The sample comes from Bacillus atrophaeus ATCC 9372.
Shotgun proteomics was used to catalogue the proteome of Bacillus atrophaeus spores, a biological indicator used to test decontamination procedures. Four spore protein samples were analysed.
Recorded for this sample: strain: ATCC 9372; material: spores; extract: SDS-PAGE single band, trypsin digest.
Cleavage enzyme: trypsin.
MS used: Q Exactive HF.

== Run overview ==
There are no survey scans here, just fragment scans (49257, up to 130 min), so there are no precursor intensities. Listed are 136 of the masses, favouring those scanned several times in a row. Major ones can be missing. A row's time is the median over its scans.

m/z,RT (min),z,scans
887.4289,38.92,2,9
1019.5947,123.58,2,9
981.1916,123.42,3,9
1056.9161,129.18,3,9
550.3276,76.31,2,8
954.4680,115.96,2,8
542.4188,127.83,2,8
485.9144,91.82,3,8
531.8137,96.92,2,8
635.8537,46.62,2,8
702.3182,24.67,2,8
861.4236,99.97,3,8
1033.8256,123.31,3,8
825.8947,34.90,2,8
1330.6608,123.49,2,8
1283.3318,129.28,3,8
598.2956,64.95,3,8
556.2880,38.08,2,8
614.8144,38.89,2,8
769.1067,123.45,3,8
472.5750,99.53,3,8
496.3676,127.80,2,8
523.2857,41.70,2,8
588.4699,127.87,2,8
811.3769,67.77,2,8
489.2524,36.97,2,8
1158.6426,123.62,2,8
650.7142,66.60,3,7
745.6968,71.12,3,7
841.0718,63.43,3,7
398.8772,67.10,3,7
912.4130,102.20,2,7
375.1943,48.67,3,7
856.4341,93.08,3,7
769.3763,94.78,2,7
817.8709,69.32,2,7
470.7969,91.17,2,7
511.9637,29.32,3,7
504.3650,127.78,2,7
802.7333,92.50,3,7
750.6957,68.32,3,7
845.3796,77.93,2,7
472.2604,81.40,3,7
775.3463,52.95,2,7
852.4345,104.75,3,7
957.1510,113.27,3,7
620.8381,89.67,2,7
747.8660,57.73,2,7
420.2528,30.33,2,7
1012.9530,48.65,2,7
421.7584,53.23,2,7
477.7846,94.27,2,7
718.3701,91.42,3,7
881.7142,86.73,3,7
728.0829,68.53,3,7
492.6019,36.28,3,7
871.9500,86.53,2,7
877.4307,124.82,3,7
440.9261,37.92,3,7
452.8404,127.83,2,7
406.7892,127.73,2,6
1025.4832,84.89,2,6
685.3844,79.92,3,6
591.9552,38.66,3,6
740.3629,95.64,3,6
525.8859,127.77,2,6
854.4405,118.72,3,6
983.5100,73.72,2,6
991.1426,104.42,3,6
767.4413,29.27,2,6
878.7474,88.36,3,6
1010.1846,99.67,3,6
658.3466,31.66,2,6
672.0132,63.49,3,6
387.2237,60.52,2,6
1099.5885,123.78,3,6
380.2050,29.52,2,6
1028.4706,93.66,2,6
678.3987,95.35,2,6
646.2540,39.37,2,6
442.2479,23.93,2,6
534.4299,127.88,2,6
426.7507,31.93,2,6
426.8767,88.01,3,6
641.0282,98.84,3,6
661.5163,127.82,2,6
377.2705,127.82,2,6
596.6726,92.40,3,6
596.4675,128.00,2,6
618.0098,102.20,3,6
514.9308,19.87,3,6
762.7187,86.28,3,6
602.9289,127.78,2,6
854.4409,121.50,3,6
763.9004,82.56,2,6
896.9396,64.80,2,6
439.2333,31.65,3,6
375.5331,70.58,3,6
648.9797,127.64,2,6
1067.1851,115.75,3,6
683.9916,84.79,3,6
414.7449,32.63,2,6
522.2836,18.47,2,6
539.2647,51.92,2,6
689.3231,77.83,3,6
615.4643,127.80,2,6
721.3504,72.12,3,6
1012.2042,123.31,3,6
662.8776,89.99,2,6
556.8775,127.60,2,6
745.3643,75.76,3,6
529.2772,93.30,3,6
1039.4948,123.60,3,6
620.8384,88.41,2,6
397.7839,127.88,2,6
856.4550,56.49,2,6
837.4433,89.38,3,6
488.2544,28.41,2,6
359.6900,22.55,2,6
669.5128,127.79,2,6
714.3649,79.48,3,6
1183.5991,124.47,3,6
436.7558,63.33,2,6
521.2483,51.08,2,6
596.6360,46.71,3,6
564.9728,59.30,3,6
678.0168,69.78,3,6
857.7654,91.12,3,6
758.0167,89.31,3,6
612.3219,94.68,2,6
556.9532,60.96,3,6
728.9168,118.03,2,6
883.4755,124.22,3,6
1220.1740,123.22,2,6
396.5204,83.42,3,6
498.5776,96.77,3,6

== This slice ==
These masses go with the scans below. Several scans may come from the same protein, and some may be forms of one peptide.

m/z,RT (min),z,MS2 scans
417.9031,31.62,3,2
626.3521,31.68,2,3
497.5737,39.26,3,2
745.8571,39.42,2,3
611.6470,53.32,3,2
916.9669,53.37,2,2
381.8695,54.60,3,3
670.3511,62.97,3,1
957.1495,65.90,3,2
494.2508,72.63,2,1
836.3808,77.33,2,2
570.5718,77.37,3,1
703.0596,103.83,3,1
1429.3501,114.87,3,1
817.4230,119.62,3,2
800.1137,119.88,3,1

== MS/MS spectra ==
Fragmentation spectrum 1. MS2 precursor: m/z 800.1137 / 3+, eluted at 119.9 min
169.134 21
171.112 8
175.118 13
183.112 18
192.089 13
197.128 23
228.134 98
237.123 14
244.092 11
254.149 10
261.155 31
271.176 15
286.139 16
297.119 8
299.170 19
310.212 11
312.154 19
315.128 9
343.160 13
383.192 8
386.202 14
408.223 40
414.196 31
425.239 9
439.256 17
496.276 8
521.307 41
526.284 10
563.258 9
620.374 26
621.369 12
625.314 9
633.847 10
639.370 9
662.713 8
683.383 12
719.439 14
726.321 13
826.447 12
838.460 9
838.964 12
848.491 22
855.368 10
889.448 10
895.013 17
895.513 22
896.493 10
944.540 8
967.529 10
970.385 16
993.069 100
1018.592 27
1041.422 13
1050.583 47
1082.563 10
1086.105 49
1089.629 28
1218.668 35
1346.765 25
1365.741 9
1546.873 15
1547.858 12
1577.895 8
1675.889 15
Proposed peptide: AGVADPVIESLKEAGIEVVLFNK, probability 99%
From: Choline dehydrogenase (BATR1942_13340, A0ABM5M0C2)
Annotated peaks: [(169.134, "internal PV-CO"), (171.112, "internal VA"), (197.128, "internal PV"), (228.134, "b3"), (261.155, "y2"), (271.176, "a4"), (286.139, "internal VAD"), (299.170, "b4"), (310.212, "internal PVI"), (312.154, "internal DPV"), (343.160, "internal GVAD"), (383.192, "internal VADP"), (386.202, "a5"), (408.223, "y3"), (414.196, "b5"), (425.239, "internal DPVI"), (439.256, "internal PVIE"), (521.307, "y4"), (526.284, "internal PVIES"), (620.374, "y5"), (639.370, "internal PVIESL"), (719.439, "y6"), (838.460, "y15++"), (838.964, "y15++ 13C"), (848.491, "y7"), (895.013, "y16++"), (895.513, "y16++ 13C"), (944.540, "y17++"), (993.069, "y18++"), (1018.592, "y9"), (1050.583, "y19++"), (1086.105, "y20++"), (1089.629, "y10"), (1218.668, "y11"), (1346.765, "y12"), (1546.873, "y14")]

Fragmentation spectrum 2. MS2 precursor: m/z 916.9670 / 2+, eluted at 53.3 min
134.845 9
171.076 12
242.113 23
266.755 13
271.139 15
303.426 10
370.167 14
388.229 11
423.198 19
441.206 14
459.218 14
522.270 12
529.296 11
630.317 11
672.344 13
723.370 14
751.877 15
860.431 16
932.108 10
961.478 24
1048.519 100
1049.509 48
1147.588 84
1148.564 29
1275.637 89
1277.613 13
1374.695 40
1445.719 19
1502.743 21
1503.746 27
Proposed peptide: STAAGAVQVSTSTHFAAAR, probability 99%
From: C1q domain-containing protein (BATR1942_15130, A0ABM5M1M3)
Annotated peaks: [(171.076, "b2-H2O"), (242.113, "b3-H2O"), (271.139, "internal AAGA"), (370.167, "b5-H2O"), (388.229, "y4"), (441.206, "b6-H2O"), (459.218, "b6"), (672.344, "y6"), (723.370, "y14++"), (751.877, "y15++"), (860.431, "y8"), (961.478, "y9"), (1048.519, "y10"), (1147.588, "y11"), (1275.637, "y12"), (1374.695, "y13"), (1445.719, "b15"), (1502.743, "y15"), (1503.746, "y15 13C")]

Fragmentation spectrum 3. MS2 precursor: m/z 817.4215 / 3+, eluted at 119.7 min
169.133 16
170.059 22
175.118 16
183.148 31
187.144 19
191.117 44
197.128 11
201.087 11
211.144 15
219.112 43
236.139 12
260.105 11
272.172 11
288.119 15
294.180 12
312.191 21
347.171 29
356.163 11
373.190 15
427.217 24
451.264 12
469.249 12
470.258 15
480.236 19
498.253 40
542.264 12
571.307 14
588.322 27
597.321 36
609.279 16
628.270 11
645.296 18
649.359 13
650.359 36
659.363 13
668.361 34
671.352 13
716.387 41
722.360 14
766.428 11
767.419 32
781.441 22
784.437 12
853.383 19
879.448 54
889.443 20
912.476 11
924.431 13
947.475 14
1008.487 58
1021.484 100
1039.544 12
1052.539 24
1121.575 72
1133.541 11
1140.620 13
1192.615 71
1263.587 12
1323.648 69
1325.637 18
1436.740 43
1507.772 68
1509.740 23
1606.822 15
Proposed peptide: FAQPITDAVALMAIEYGAHYIR, probability 99%
From: Choline dehydrogenase (BATR1942_13340, A0ABM5M0C2)
Annotated peaks: [(175.118, "y1"), (183.148, "internal PI-CO"), (191.117, "a2"), (211.144, "internal PI"), (219.112, "b2"), (288.119, "internal TDA"), (294.180, "internal PIT-H2O"), (312.191, "internal PIT"), (347.171, "b3"), (427.217, "internal PITD"), (451.264, "y3"), (498.253, "internal PITDA"), (571.307, "y4-NH3"), (588.322, "y4"), (597.321, "internal PITDAV"), (659.363, "y5"), (716.387, "y6"), (879.448, "y7"), (947.475, "y17++"), (1008.487, "y8"), (1052.539, "y19++"), (1121.575, "y9"), (1192.615, "y10"), (1323.648, "y11"), (1436.740, "y12"), (1507.772, "y13"), (1606.822, "y14")]

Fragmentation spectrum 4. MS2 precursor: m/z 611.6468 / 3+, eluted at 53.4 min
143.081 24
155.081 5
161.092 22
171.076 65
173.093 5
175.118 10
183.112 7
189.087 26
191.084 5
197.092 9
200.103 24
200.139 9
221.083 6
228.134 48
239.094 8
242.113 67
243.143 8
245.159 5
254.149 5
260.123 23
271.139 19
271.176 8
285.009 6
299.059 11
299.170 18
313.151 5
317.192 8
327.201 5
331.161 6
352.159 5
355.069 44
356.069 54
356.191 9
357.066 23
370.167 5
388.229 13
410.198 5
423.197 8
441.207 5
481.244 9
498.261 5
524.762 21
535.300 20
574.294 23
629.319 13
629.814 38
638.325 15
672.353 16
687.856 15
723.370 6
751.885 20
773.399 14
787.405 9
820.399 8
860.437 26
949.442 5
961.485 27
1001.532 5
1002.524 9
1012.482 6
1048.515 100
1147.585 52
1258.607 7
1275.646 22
The same neutral mass as scan 2, in a different charge state and at about the same time. Shared peaks include scan 2's y6, y8, y9, y10, y11, y12, y14++ and y15++.
Proposed peptide: STAAGAVQVSTSTHFAAAR, probability 99%
From: C1q domain-containing protein (BATR1942_15130, A0ABM5M1M3)
Annotated peaks: [(143.081, "internal AA"), (155.081, "internal TA-H2O"), (161.092, "a2"), (171.076, "b2-H2O"), (173.093, "internal TA"), (175.118, "y1"), (189.087, "b2"), (200.103, "internal AAG"), (200.139, "internal VQ-CO"), (228.134, "internal VQ"), (242.113, "b3-H2O"), (260.123, "b3"), (271.139, "internal AAGA"), (299.170, "internal AVQ"), (313.151, "b4-H2O"), (317.192, "y3"), (327.201, "internal VQV"), (331.161, "b4"), (356.191, "internal GAVQ"), (370.167, "b5-H2O"), (388.229, "y4"), (441.207, "b6-H2O"), (481.244, "y9++"), (524.762, "y10++"), (535.300, "y5"), (574.294, "y11++"), (629.319, "y12-H2O++"), (629.814, "y12-NH3++"), (638.325, "y12++"), (672.353, "y6"), (687.856, "y13++"), (723.370, "y14++"), (751.885, "y15++"), (773.399, "y7"), (787.405, "y16++"), (860.437, "y8"), (961.485, "y9"), (1048.515, "y10"), (1147.585, "y11"), (1258.607, "y12-NH3"), (1275.646, "y12")]

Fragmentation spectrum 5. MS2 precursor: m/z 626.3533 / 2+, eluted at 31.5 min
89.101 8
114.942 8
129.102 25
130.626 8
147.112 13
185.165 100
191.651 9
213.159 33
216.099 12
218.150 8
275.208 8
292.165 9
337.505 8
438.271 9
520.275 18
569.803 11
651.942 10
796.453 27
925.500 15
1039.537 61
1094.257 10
Proposed peptide: LVNEGSTIYKK, probability 99%
From: Choline dehydrogenase (BATR1942_13340, A0ABM5M0C2)
Annotated peaks: [(129.102, "y1-H2O"), (147.112, "y1"), (185.165, "a2"), (213.159, "b2"), (275.208, "y2"), (292.165, "internal YK"), (438.271, "y3"), (520.275, "y9++"), (569.803, "y10++"), (796.453, "y7"), (925.500, "y8"), (1039.537, "y9")]

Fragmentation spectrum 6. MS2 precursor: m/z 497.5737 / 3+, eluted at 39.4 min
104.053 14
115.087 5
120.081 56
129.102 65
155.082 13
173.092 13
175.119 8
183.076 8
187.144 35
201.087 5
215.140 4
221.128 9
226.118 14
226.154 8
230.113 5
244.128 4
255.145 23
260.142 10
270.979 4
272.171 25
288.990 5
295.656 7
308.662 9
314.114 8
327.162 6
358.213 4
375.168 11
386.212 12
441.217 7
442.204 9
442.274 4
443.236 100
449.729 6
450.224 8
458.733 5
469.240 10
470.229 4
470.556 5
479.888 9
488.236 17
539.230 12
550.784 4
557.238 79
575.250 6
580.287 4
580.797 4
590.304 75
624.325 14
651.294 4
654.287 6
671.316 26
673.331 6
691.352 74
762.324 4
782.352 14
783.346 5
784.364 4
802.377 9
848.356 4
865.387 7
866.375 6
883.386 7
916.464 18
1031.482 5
Proposed peptide: EAMKDPQTFGNPR, probability 99%
From: Choline dehydrogenase (BATR1942_13340, A0ABM5M0C2)
Annotated peaks: [(104.053, "Imm-M"), (120.081, "Imm-F"), (173.092, "a2"), (175.119, "y1"), (183.076, "b2-H2O"), (201.087, "b2"), (226.118, "internal PQ"), (230.113, "internal QT"), (244.128, "internal KD"), (255.145, "y2-NH3"), (260.142, "internal MK"), (272.171, "y2"), (295.656, "y5++"), (314.114, "b3-H2O"), (375.168, "internal MKD"), (386.212, "y3"), (443.236, "y4"), (449.729, "y8-H2O++"), (450.224, "y8-NH3++"), (458.733, "y8++"), (469.240, "internal KDPQ"), (557.238, "b5-H2O"), (575.250, "b5"), (590.304, "y5"), (654.287, "b6-H2O"), (673.331, "y6-H2O"), (691.352, "y6"), (782.352, "b7-H2O"), (802.377, "y7-NH3"), (883.386, "b8-H2O"), (916.464, "y8"), (1031.482, "y9")]

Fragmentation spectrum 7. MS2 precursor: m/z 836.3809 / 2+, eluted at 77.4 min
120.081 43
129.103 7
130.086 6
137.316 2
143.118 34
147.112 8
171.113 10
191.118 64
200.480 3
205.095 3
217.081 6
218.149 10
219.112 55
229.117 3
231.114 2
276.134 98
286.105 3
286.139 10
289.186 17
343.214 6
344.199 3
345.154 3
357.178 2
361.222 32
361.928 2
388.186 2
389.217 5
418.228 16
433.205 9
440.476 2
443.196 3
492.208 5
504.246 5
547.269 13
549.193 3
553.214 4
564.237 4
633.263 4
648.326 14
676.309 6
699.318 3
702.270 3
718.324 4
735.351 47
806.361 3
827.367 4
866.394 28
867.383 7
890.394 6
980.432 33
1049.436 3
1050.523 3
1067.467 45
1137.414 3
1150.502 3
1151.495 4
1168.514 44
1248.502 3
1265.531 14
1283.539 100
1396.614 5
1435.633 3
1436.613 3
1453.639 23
Proposed peptide: AFGIDTSNMSTEEAAK, probability 99%
From: Choline dehydrogenase (BATR1942_13340, A0ABM5M0C2)
Annotated peaks: [(120.081, "Imm-F"), (129.103, "y1-H2O"), (130.086, "y1-NH3"), (143.118, "internal GI-CO"), (147.112, "y1"), (171.113, "internal GI"), (191.118, "a2"), (205.095, "internal FG"), (217.081, "internal DT"), (218.149, "y2"), (219.112, "b2"), (229.117, "internal ID"), (276.134, "b3"), (286.139, "internal GID"), (289.186, "y3"), (361.222, "a4"), (389.217, "b4"), (418.228, "y4"), (433.205, "internal FGID"), (504.246, "b5"), (547.269, "y5"), (633.263, "y12-H2O++"), (648.326, "y6"), (718.324, "y7-NH3"), (735.351, "y7"), (806.361, "b8"), (827.367, "precursor-H2O++"), (866.394, "y8"), (980.432, "y9"), (1067.467, "y10"), (1150.502, "y11-H2O"), (1151.495, "y11-NH3"), (1168.514, "y11"), (1265.531, "y12-H2O"), (1283.539, "y12"), (1396.614, "y13"), (1435.633, "y14-H2O"), (1453.639, "y14")]

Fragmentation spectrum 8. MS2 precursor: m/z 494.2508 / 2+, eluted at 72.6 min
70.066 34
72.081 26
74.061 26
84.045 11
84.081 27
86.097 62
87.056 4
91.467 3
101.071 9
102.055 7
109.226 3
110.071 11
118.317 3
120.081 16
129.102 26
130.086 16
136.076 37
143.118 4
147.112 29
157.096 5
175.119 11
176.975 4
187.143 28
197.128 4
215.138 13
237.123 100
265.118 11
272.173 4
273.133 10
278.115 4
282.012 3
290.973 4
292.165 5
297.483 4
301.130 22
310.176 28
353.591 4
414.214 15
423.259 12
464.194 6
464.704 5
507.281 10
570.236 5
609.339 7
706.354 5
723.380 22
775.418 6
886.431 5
Proposed peptide: TYNWIYK, probability 99%
From: Choline dehydrogenase (BATR1942_13340, A0ABM5M0C2)
Annotated peaks: [(74.061, "a1"), (84.081, "Imm-K-NH3"), (86.097, "Imm-L/I"), (87.056, "Imm-N"), (129.102, "y1-H2O"), (130.086, "y1-NH3"), (136.076, "Imm-Y"), (147.112, "y1"), (237.123, "a2"), (265.118, "b2"), (273.133, "internal NW-CO"), (278.115, "internal YN"), (292.165, "y2-H2O"), (301.130, "internal NW"), (310.176, "y2"), (414.214, "internal NWI"), (423.259, "y3"), (464.194, "internal YNW"), (609.339, "y4"), (706.354, "y5-NH3"), (723.380, "y5")]

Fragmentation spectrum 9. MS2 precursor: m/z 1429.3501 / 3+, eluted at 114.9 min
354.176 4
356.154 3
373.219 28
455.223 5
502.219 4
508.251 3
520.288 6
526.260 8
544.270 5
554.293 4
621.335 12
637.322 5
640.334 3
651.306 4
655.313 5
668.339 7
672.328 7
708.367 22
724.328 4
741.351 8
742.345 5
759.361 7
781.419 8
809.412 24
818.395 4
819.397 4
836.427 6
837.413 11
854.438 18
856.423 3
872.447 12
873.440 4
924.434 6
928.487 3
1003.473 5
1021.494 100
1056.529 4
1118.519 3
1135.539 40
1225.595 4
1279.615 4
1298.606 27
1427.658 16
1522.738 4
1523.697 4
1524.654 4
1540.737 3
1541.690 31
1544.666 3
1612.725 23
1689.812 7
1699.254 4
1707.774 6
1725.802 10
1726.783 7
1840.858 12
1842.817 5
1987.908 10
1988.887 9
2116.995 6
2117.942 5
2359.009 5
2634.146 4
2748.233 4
Proposed peptide: AVNSTAQSLPANAASGVLFQNEQFDLANEYNPDTSTFTPR, probability 99%
From: C1q domain-containing protein (BATR1942_15130, A0ABM5M1M3)
Annotated peaks: [(354.176, "b4-H2O"), (373.219, "y3"), (455.223, "b5-H2O"), (520.288, "y4"), (526.260, "b6-H2O"), (544.270, "b6"), (621.335, "y5"), (655.313, "b7-NH3"), (672.328, "b7"), (708.367, "y6"), (741.351, "b8-H2O"), (742.345, "b8-NH3"), (759.361, "b8"), (809.412, "y7"), (854.438, "b9-H2O"), (872.447, "b9"), (924.434, "y8"), (1003.473, "y9-H2O"), (1021.494, "y9"), (1118.519, "y10-NH3"), (1135.539, "y10"), (1225.595, "b13"), (1279.615, "b14-NH3"), (1298.606, "y11"), (1427.658, "y12"), (1522.738, "b17-NH3"), (1523.697, "y13-H2O"), (1524.654, "y13-NH3"), (1541.690, "y13"), (1612.725, "y14"), (1699.254, "y31-NH3++"), (1707.774, "y31++"), (1725.802, "y15"), (1840.858, "y16"), (1987.908, "y17"), (2359.009, "y20"), (2634.146, "y22")]

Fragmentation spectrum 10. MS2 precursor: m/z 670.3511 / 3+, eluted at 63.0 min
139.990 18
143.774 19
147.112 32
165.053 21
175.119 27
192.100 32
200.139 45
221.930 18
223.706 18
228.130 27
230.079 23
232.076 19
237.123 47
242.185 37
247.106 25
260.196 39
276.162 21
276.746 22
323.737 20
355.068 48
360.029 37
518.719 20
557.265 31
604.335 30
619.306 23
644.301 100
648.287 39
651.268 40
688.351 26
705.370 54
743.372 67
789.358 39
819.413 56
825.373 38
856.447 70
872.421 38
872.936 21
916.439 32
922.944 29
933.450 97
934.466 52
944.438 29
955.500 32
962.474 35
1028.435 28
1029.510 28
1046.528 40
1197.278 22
Proposed peptide: no reliable match

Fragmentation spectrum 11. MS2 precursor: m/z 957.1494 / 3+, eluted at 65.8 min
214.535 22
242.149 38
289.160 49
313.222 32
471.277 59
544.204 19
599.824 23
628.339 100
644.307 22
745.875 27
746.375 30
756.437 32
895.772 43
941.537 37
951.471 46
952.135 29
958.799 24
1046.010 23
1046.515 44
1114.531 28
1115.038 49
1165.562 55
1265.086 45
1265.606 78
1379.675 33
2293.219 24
Proposed peptide: AIGVEATHEGSVLDYEAADGKKPLENR, probability 90%
From: Choline dehydrogenase (BATR1942_13340, A0ABM5M0C2)
Annotated peaks: [(242.149, "b3"), (289.160, "y2"), (471.277, "y8++"), (599.824, "y11++"), (628.339, "y5"), (745.875, "y13++"), (746.375, "y13++ 13C"), (756.437, "y6"), (895.772, "y25+++"), (941.537, "y8"), (951.471, "precursor-NH3+++"), (1046.010, "y19++"), (1046.515, "y19++ 13C"), (1114.531, "y20++"), (1115.038, "y20++ 13C"), (1265.086, "y23++"), (1379.675, "b14")]

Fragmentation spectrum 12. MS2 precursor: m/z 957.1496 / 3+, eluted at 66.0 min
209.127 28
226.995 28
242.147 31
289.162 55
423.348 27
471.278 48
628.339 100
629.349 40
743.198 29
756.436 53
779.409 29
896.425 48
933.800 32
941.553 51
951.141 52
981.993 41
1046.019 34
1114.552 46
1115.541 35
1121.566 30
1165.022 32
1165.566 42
Same precursor as scan 11 and at about the same time. Recurring here: scan 11's b3, y2, y5, y6, y8, y8++, y19++ and y20++.
Proposed peptide: AIGVEATHEGSVLDYEAADGKKPLENR, probability 90%
From: Choline dehydrogenase (BATR1942_13340, A0ABM5M0C2)
Annotated peaks: [(242.147, "b3"), (289.162, "y2"), (471.278, "y8++"), (628.339, "y5"), (756.436, "y6"), (779.409, "b8"), (941.553, "y8"), (951.141, "precursor-H2O+++"), (1046.019, "y19++"), (1114.552, "y20++"), (1121.566, "b22++")]

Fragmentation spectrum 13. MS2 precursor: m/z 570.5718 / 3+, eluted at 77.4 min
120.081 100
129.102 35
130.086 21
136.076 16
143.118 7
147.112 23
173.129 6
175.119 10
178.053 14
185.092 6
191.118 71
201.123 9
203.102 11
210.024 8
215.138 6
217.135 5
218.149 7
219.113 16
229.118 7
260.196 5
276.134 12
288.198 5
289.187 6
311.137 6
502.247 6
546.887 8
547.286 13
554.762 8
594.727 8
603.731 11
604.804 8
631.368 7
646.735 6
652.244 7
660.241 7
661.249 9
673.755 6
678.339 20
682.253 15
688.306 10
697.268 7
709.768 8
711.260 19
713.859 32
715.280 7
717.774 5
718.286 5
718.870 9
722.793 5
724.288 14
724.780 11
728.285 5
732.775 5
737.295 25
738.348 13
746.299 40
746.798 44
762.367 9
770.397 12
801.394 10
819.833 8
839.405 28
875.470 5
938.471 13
Against scan 7, this peptide measures about 37.95 Da heavier. The peaks in common include scan 7's b2, b3, y1, y2 and y3.
Proposed peptide: AFGIDTSNMSTEEAAK and a calcium ion in place of two protons (+37.947 Da), position not fixed by the fragments, probability 90%
From: Choline dehydrogenase (BATR1942_13340, A0ABM5M0C2)
Annotated peaks: [(120.081, "Imm-F"), (129.102, "y1-H2O"), (130.086, "y1-NH3"), (147.112, "y1"), (191.118, "a2"), (201.123, "y2-NH3"), (218.149, "y2"), (219.113, "b2"), (229.118, "internal ID"), (276.134, "b3"), (289.187, "y3"), (546.887, "y15+++"), (594.727, "y11-H2O++"), (603.731, "y11++"), (652.244, "y12-H2O++"), (661.249, "y12++"), (737.295, "y14-H2O++"), (746.299, "y14++"), (746.798, "y14++ 13C"), (819.833, "y15++")]

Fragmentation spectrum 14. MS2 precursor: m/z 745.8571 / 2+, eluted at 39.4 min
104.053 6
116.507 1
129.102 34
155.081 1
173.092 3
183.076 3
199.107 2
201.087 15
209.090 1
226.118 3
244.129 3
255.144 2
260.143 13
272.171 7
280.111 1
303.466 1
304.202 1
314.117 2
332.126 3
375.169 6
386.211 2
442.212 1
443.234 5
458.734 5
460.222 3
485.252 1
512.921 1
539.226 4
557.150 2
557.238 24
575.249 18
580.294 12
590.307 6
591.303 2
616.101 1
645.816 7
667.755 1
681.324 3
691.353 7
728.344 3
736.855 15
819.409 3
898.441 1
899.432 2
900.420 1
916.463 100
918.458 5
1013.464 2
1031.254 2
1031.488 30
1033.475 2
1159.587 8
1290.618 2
The same neutral mass as scan 6, at another charge and at about the same time. Shared peaks include scan 6's y2, y3, y4, y5, y6, y8, y8++ and y9.
Proposed peptide: EAMKDPQTFGNPR, probability 99%
From: Choline dehydrogenase (BATR1942_13340, A0ABM5M0C2)
Annotated peaks: [(104.053, "Imm-M"), (173.092, "a2"), (183.076, "b2-H2O"), (201.087, "b2"), (226.118, "internal PQ"), (244.129, "internal KD"), (255.144, "y2-NH3"), (260.143, "internal MK"), (272.171, "y2"), (314.117, "b3-H2O"), (332.126, "b3"), (375.169, "internal MKD"), (386.211, "y3"), (442.212, "b4-H2O"), (443.234, "y4"), (458.734, "y8++"), (460.222, "b4"), (557.238, "b5-H2O"), (575.249, "b5"), (580.294, "y10++"), (590.307, "y5"), (645.816, "y11++"), (691.353, "y6"), (736.855, "precursor-H2O++"), (819.409, "y7"), (898.441, "y8-H2O"), (899.432, "y8-NH3"), (916.463, "y8"), (1031.488, "y9"), (1159.587, "y10"), (1290.618, "y11")]

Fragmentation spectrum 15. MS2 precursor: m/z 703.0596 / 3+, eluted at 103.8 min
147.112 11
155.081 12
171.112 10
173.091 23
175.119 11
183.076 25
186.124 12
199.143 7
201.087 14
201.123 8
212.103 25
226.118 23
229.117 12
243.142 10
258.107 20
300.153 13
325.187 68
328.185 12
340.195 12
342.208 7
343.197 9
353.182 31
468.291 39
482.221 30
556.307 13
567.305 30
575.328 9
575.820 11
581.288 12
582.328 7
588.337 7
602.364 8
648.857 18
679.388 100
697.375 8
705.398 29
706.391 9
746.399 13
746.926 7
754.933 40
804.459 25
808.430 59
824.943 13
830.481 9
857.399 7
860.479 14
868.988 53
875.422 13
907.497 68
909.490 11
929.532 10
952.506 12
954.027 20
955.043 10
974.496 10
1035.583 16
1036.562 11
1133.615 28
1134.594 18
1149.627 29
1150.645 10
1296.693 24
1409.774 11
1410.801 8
Proposed peptide: EAGIEVVLFNKVEPNPPVR, probability 99%
From: Choline dehydrogenase (BATR1942_13340, A0ABM5M0C2)
Annotated peaks: [(171.112, "internal GI"), (173.091, "a2"), (175.119, "y1"), (183.076, "b2-H2O"), (186.124, "y3++"), (199.143, "internal VV"), (201.087, "b2"), (201.123, "internal EV-CO"), (212.103, "internal PN"), (229.117, "internal EV"), (243.142, "internal NK"), (258.107, "b3"), (300.153, "internal GIE"), (328.185, "internal EVV"), (340.195, "y6++"), (353.182, "b4-H2O"), (468.291, "y4"), (482.221, "b5-H2O"), (575.328, "y10++"), (581.288, "b6-H2O"), (582.328, "y5"), (648.857, "y11++"), (679.388, "y6"), (697.375, "precursor-NH3+++"), (705.398, "y12++"), (706.391, "b13-NH3++"), (754.933, "y13++"), (804.459, "y14++"), (808.430, "y7"), (860.479, "y15-NH3++"), (868.988, "y15++"), (907.497, "y8"), (954.027, "y17++"), (1035.583, "y9"), (1149.627, "y10"), (1296.693, "y11"), (1409.774, "y12")]

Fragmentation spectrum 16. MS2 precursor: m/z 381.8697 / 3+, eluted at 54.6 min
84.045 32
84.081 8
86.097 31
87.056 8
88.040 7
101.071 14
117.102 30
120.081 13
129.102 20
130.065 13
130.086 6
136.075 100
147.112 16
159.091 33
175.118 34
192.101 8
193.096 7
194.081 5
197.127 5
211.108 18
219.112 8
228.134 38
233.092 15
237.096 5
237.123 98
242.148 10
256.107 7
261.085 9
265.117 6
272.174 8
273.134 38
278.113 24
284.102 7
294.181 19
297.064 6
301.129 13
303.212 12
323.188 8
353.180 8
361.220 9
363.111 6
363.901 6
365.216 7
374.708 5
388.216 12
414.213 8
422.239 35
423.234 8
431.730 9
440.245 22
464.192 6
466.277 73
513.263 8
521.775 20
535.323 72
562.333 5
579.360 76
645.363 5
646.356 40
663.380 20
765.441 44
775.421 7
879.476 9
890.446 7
Against scan 8, the neutral mass is about 156.10 Da heavier. The peaks in common include that scan's b2. Shifted by that mass: that scan's y1 to 303.212 (y2 here), y2 to 466.277 (y3 here), y3 to 579.360 (y4 here), y4 to 765.441 (y5 here), y5 to 879.476 (y6 here).
Proposed peptide: TYNWIYKR, probability 99%
From: Choline dehydrogenase (BATR1942_13340, A0ABM5M0C2)
Annotated peaks: [(84.081, "Imm-K-NH3"), (86.097, "Imm-L/I"), (87.056, "Imm-N"), (136.075, "Imm-Y"), (159.091, "Imm-W"), (175.118, "y1"), (237.123, "a2"), (265.117, "b2"), (273.134, "internal NW-CO"), (278.113, "internal YN"), (301.129, "internal NW"), (303.212, "y2"), (374.708, "y5-NH3++"), (414.213, "internal NWI"), (431.730, "y6-NH3++"), (440.245, "y6++"), (464.192, "internal YNW"), (466.277, "y3"), (513.263, "y7-NH3++"), (521.775, "y7++"), (562.333, "y4-NH3"), (579.360, "y4"), (765.441, "y5"), (879.476, "y6")]

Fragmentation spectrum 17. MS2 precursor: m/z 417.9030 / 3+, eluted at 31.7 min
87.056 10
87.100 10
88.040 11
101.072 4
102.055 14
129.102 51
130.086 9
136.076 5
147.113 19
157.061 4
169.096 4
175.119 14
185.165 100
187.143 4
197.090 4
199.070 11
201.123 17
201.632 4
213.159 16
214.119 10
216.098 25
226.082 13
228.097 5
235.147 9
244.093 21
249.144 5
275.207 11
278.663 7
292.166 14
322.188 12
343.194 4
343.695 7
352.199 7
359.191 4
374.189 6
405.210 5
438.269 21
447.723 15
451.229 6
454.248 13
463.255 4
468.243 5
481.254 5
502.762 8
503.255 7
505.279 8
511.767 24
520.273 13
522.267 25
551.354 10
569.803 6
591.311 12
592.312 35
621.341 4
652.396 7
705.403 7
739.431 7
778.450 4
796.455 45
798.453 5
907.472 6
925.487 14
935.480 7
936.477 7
Same neutral mass as scan 5, at another charge and at about the same time. Recurring here: that scan's b2, y1, y2, y3, y7, y9++ and y10++.
Proposed peptide: LVNEGSTIYKK, probability 99%
From: Choline dehydrogenase (BATR1942_13340, A0ABM5M0C2)
Annotated peaks: [(87.056, "Imm-N"), (102.055, "Imm-E"), (129.102, "y1-H2O"), (130.086, "y1-NH3"), (136.076, "Imm-Y"), (147.113, "y1"), (185.165, "a2"), (213.159, "b2"), (214.119, "internal VN"), (216.098, "internal NE-CO"), (226.082, "internal NE-H2O"), (244.093, "internal NE"), (275.207, "y2"), (292.166, "internal YK"), (359.191, "internal GSTI"), (438.269, "y3"), (454.248, "y8-H2O++"), (463.255, "y8++"), (520.273, "y9++"), (551.354, "y4"), (569.803, "y10++"), (652.396, "y5"), (739.431, "y6"), (778.450, "y7-H2O"), (796.455, "y7")]

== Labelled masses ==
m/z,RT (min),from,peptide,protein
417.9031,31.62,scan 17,LVNEGSTIYKK,Choline dehydrogenase (A0ABM5M0C2)
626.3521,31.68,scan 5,LVNEGSTIYKK,Choline dehydrogenase (A0ABM5M0C2)
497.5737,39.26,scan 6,EAMKDPQTFGNPR,Choline dehydrogenase (A0ABM5M0C2)
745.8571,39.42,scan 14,EAMKDPQTFGNPR,Choline dehydrogenase (A0ABM5M0C2)
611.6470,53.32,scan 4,STAAGAVQVSTSTHFAAAR,C1q domain-containing protein (A0ABM5M1M3)
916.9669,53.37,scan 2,STAAGAVQVSTSTHFAAAR,C1q domain-containing protein (A0ABM5M1M3)
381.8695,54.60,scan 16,TYNWIYKR,Choline dehydrogenase (A0ABM5M0C2)
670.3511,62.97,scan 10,not assigned,-
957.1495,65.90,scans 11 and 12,AIGVEATHEGSVLDYEAADGKKPLENR,Choline dehydrogenase (A0ABM5M0C2)
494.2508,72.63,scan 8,TYNWIYK,Choline dehydrogenase (A0ABM5M0C2)
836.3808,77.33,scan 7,AFGIDTSNMSTEEAAK,Choline dehydrogenase (A0ABM5M0C2)
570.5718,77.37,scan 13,AFGIDTSNMSTEEAAK with a calcium ion in place of two protons (+37.947 Da); the site is not settled,Choline dehydrogenase (A0ABM5M0C2)
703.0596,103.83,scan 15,EAGIEVVLFNKVEPNPPVR,Choline dehydrogenase (A0ABM5M0C2)
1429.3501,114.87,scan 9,AVNSTAQSLPANAASGVLFQNEQFDLANEYNPDTSTFTPR,C1q domain-containing protein (A0ABM5M1M3)
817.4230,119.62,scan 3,FAQPITDAVALMAIEYGAHYIR,Choline dehydrogenase (A0ABM5M0C2)
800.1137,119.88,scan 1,AGVADPVIESLKEAGIEVVLFNK,Choline dehydrogenase (A0ABM5M0C2)

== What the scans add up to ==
- Scans 1, 3, 5, 6, 7, 8, 11, 12, 13, 14, 15, 16 and 17: 9 peptides of Choline dehydrogenase (BATR1942_13340, A0ABM5M0C2). These scans cover residues 55-96, 116-142, 220-241, 319-334, 368-380 and 386-393 of its 402 residues.
- Scans 2, 4 and 9: 2 peptides of C1q domain-containing protein (BATR1942_15130, A0ABM5M1M3). These scans cover residues 53-92 and 161-179 of its 185 residues.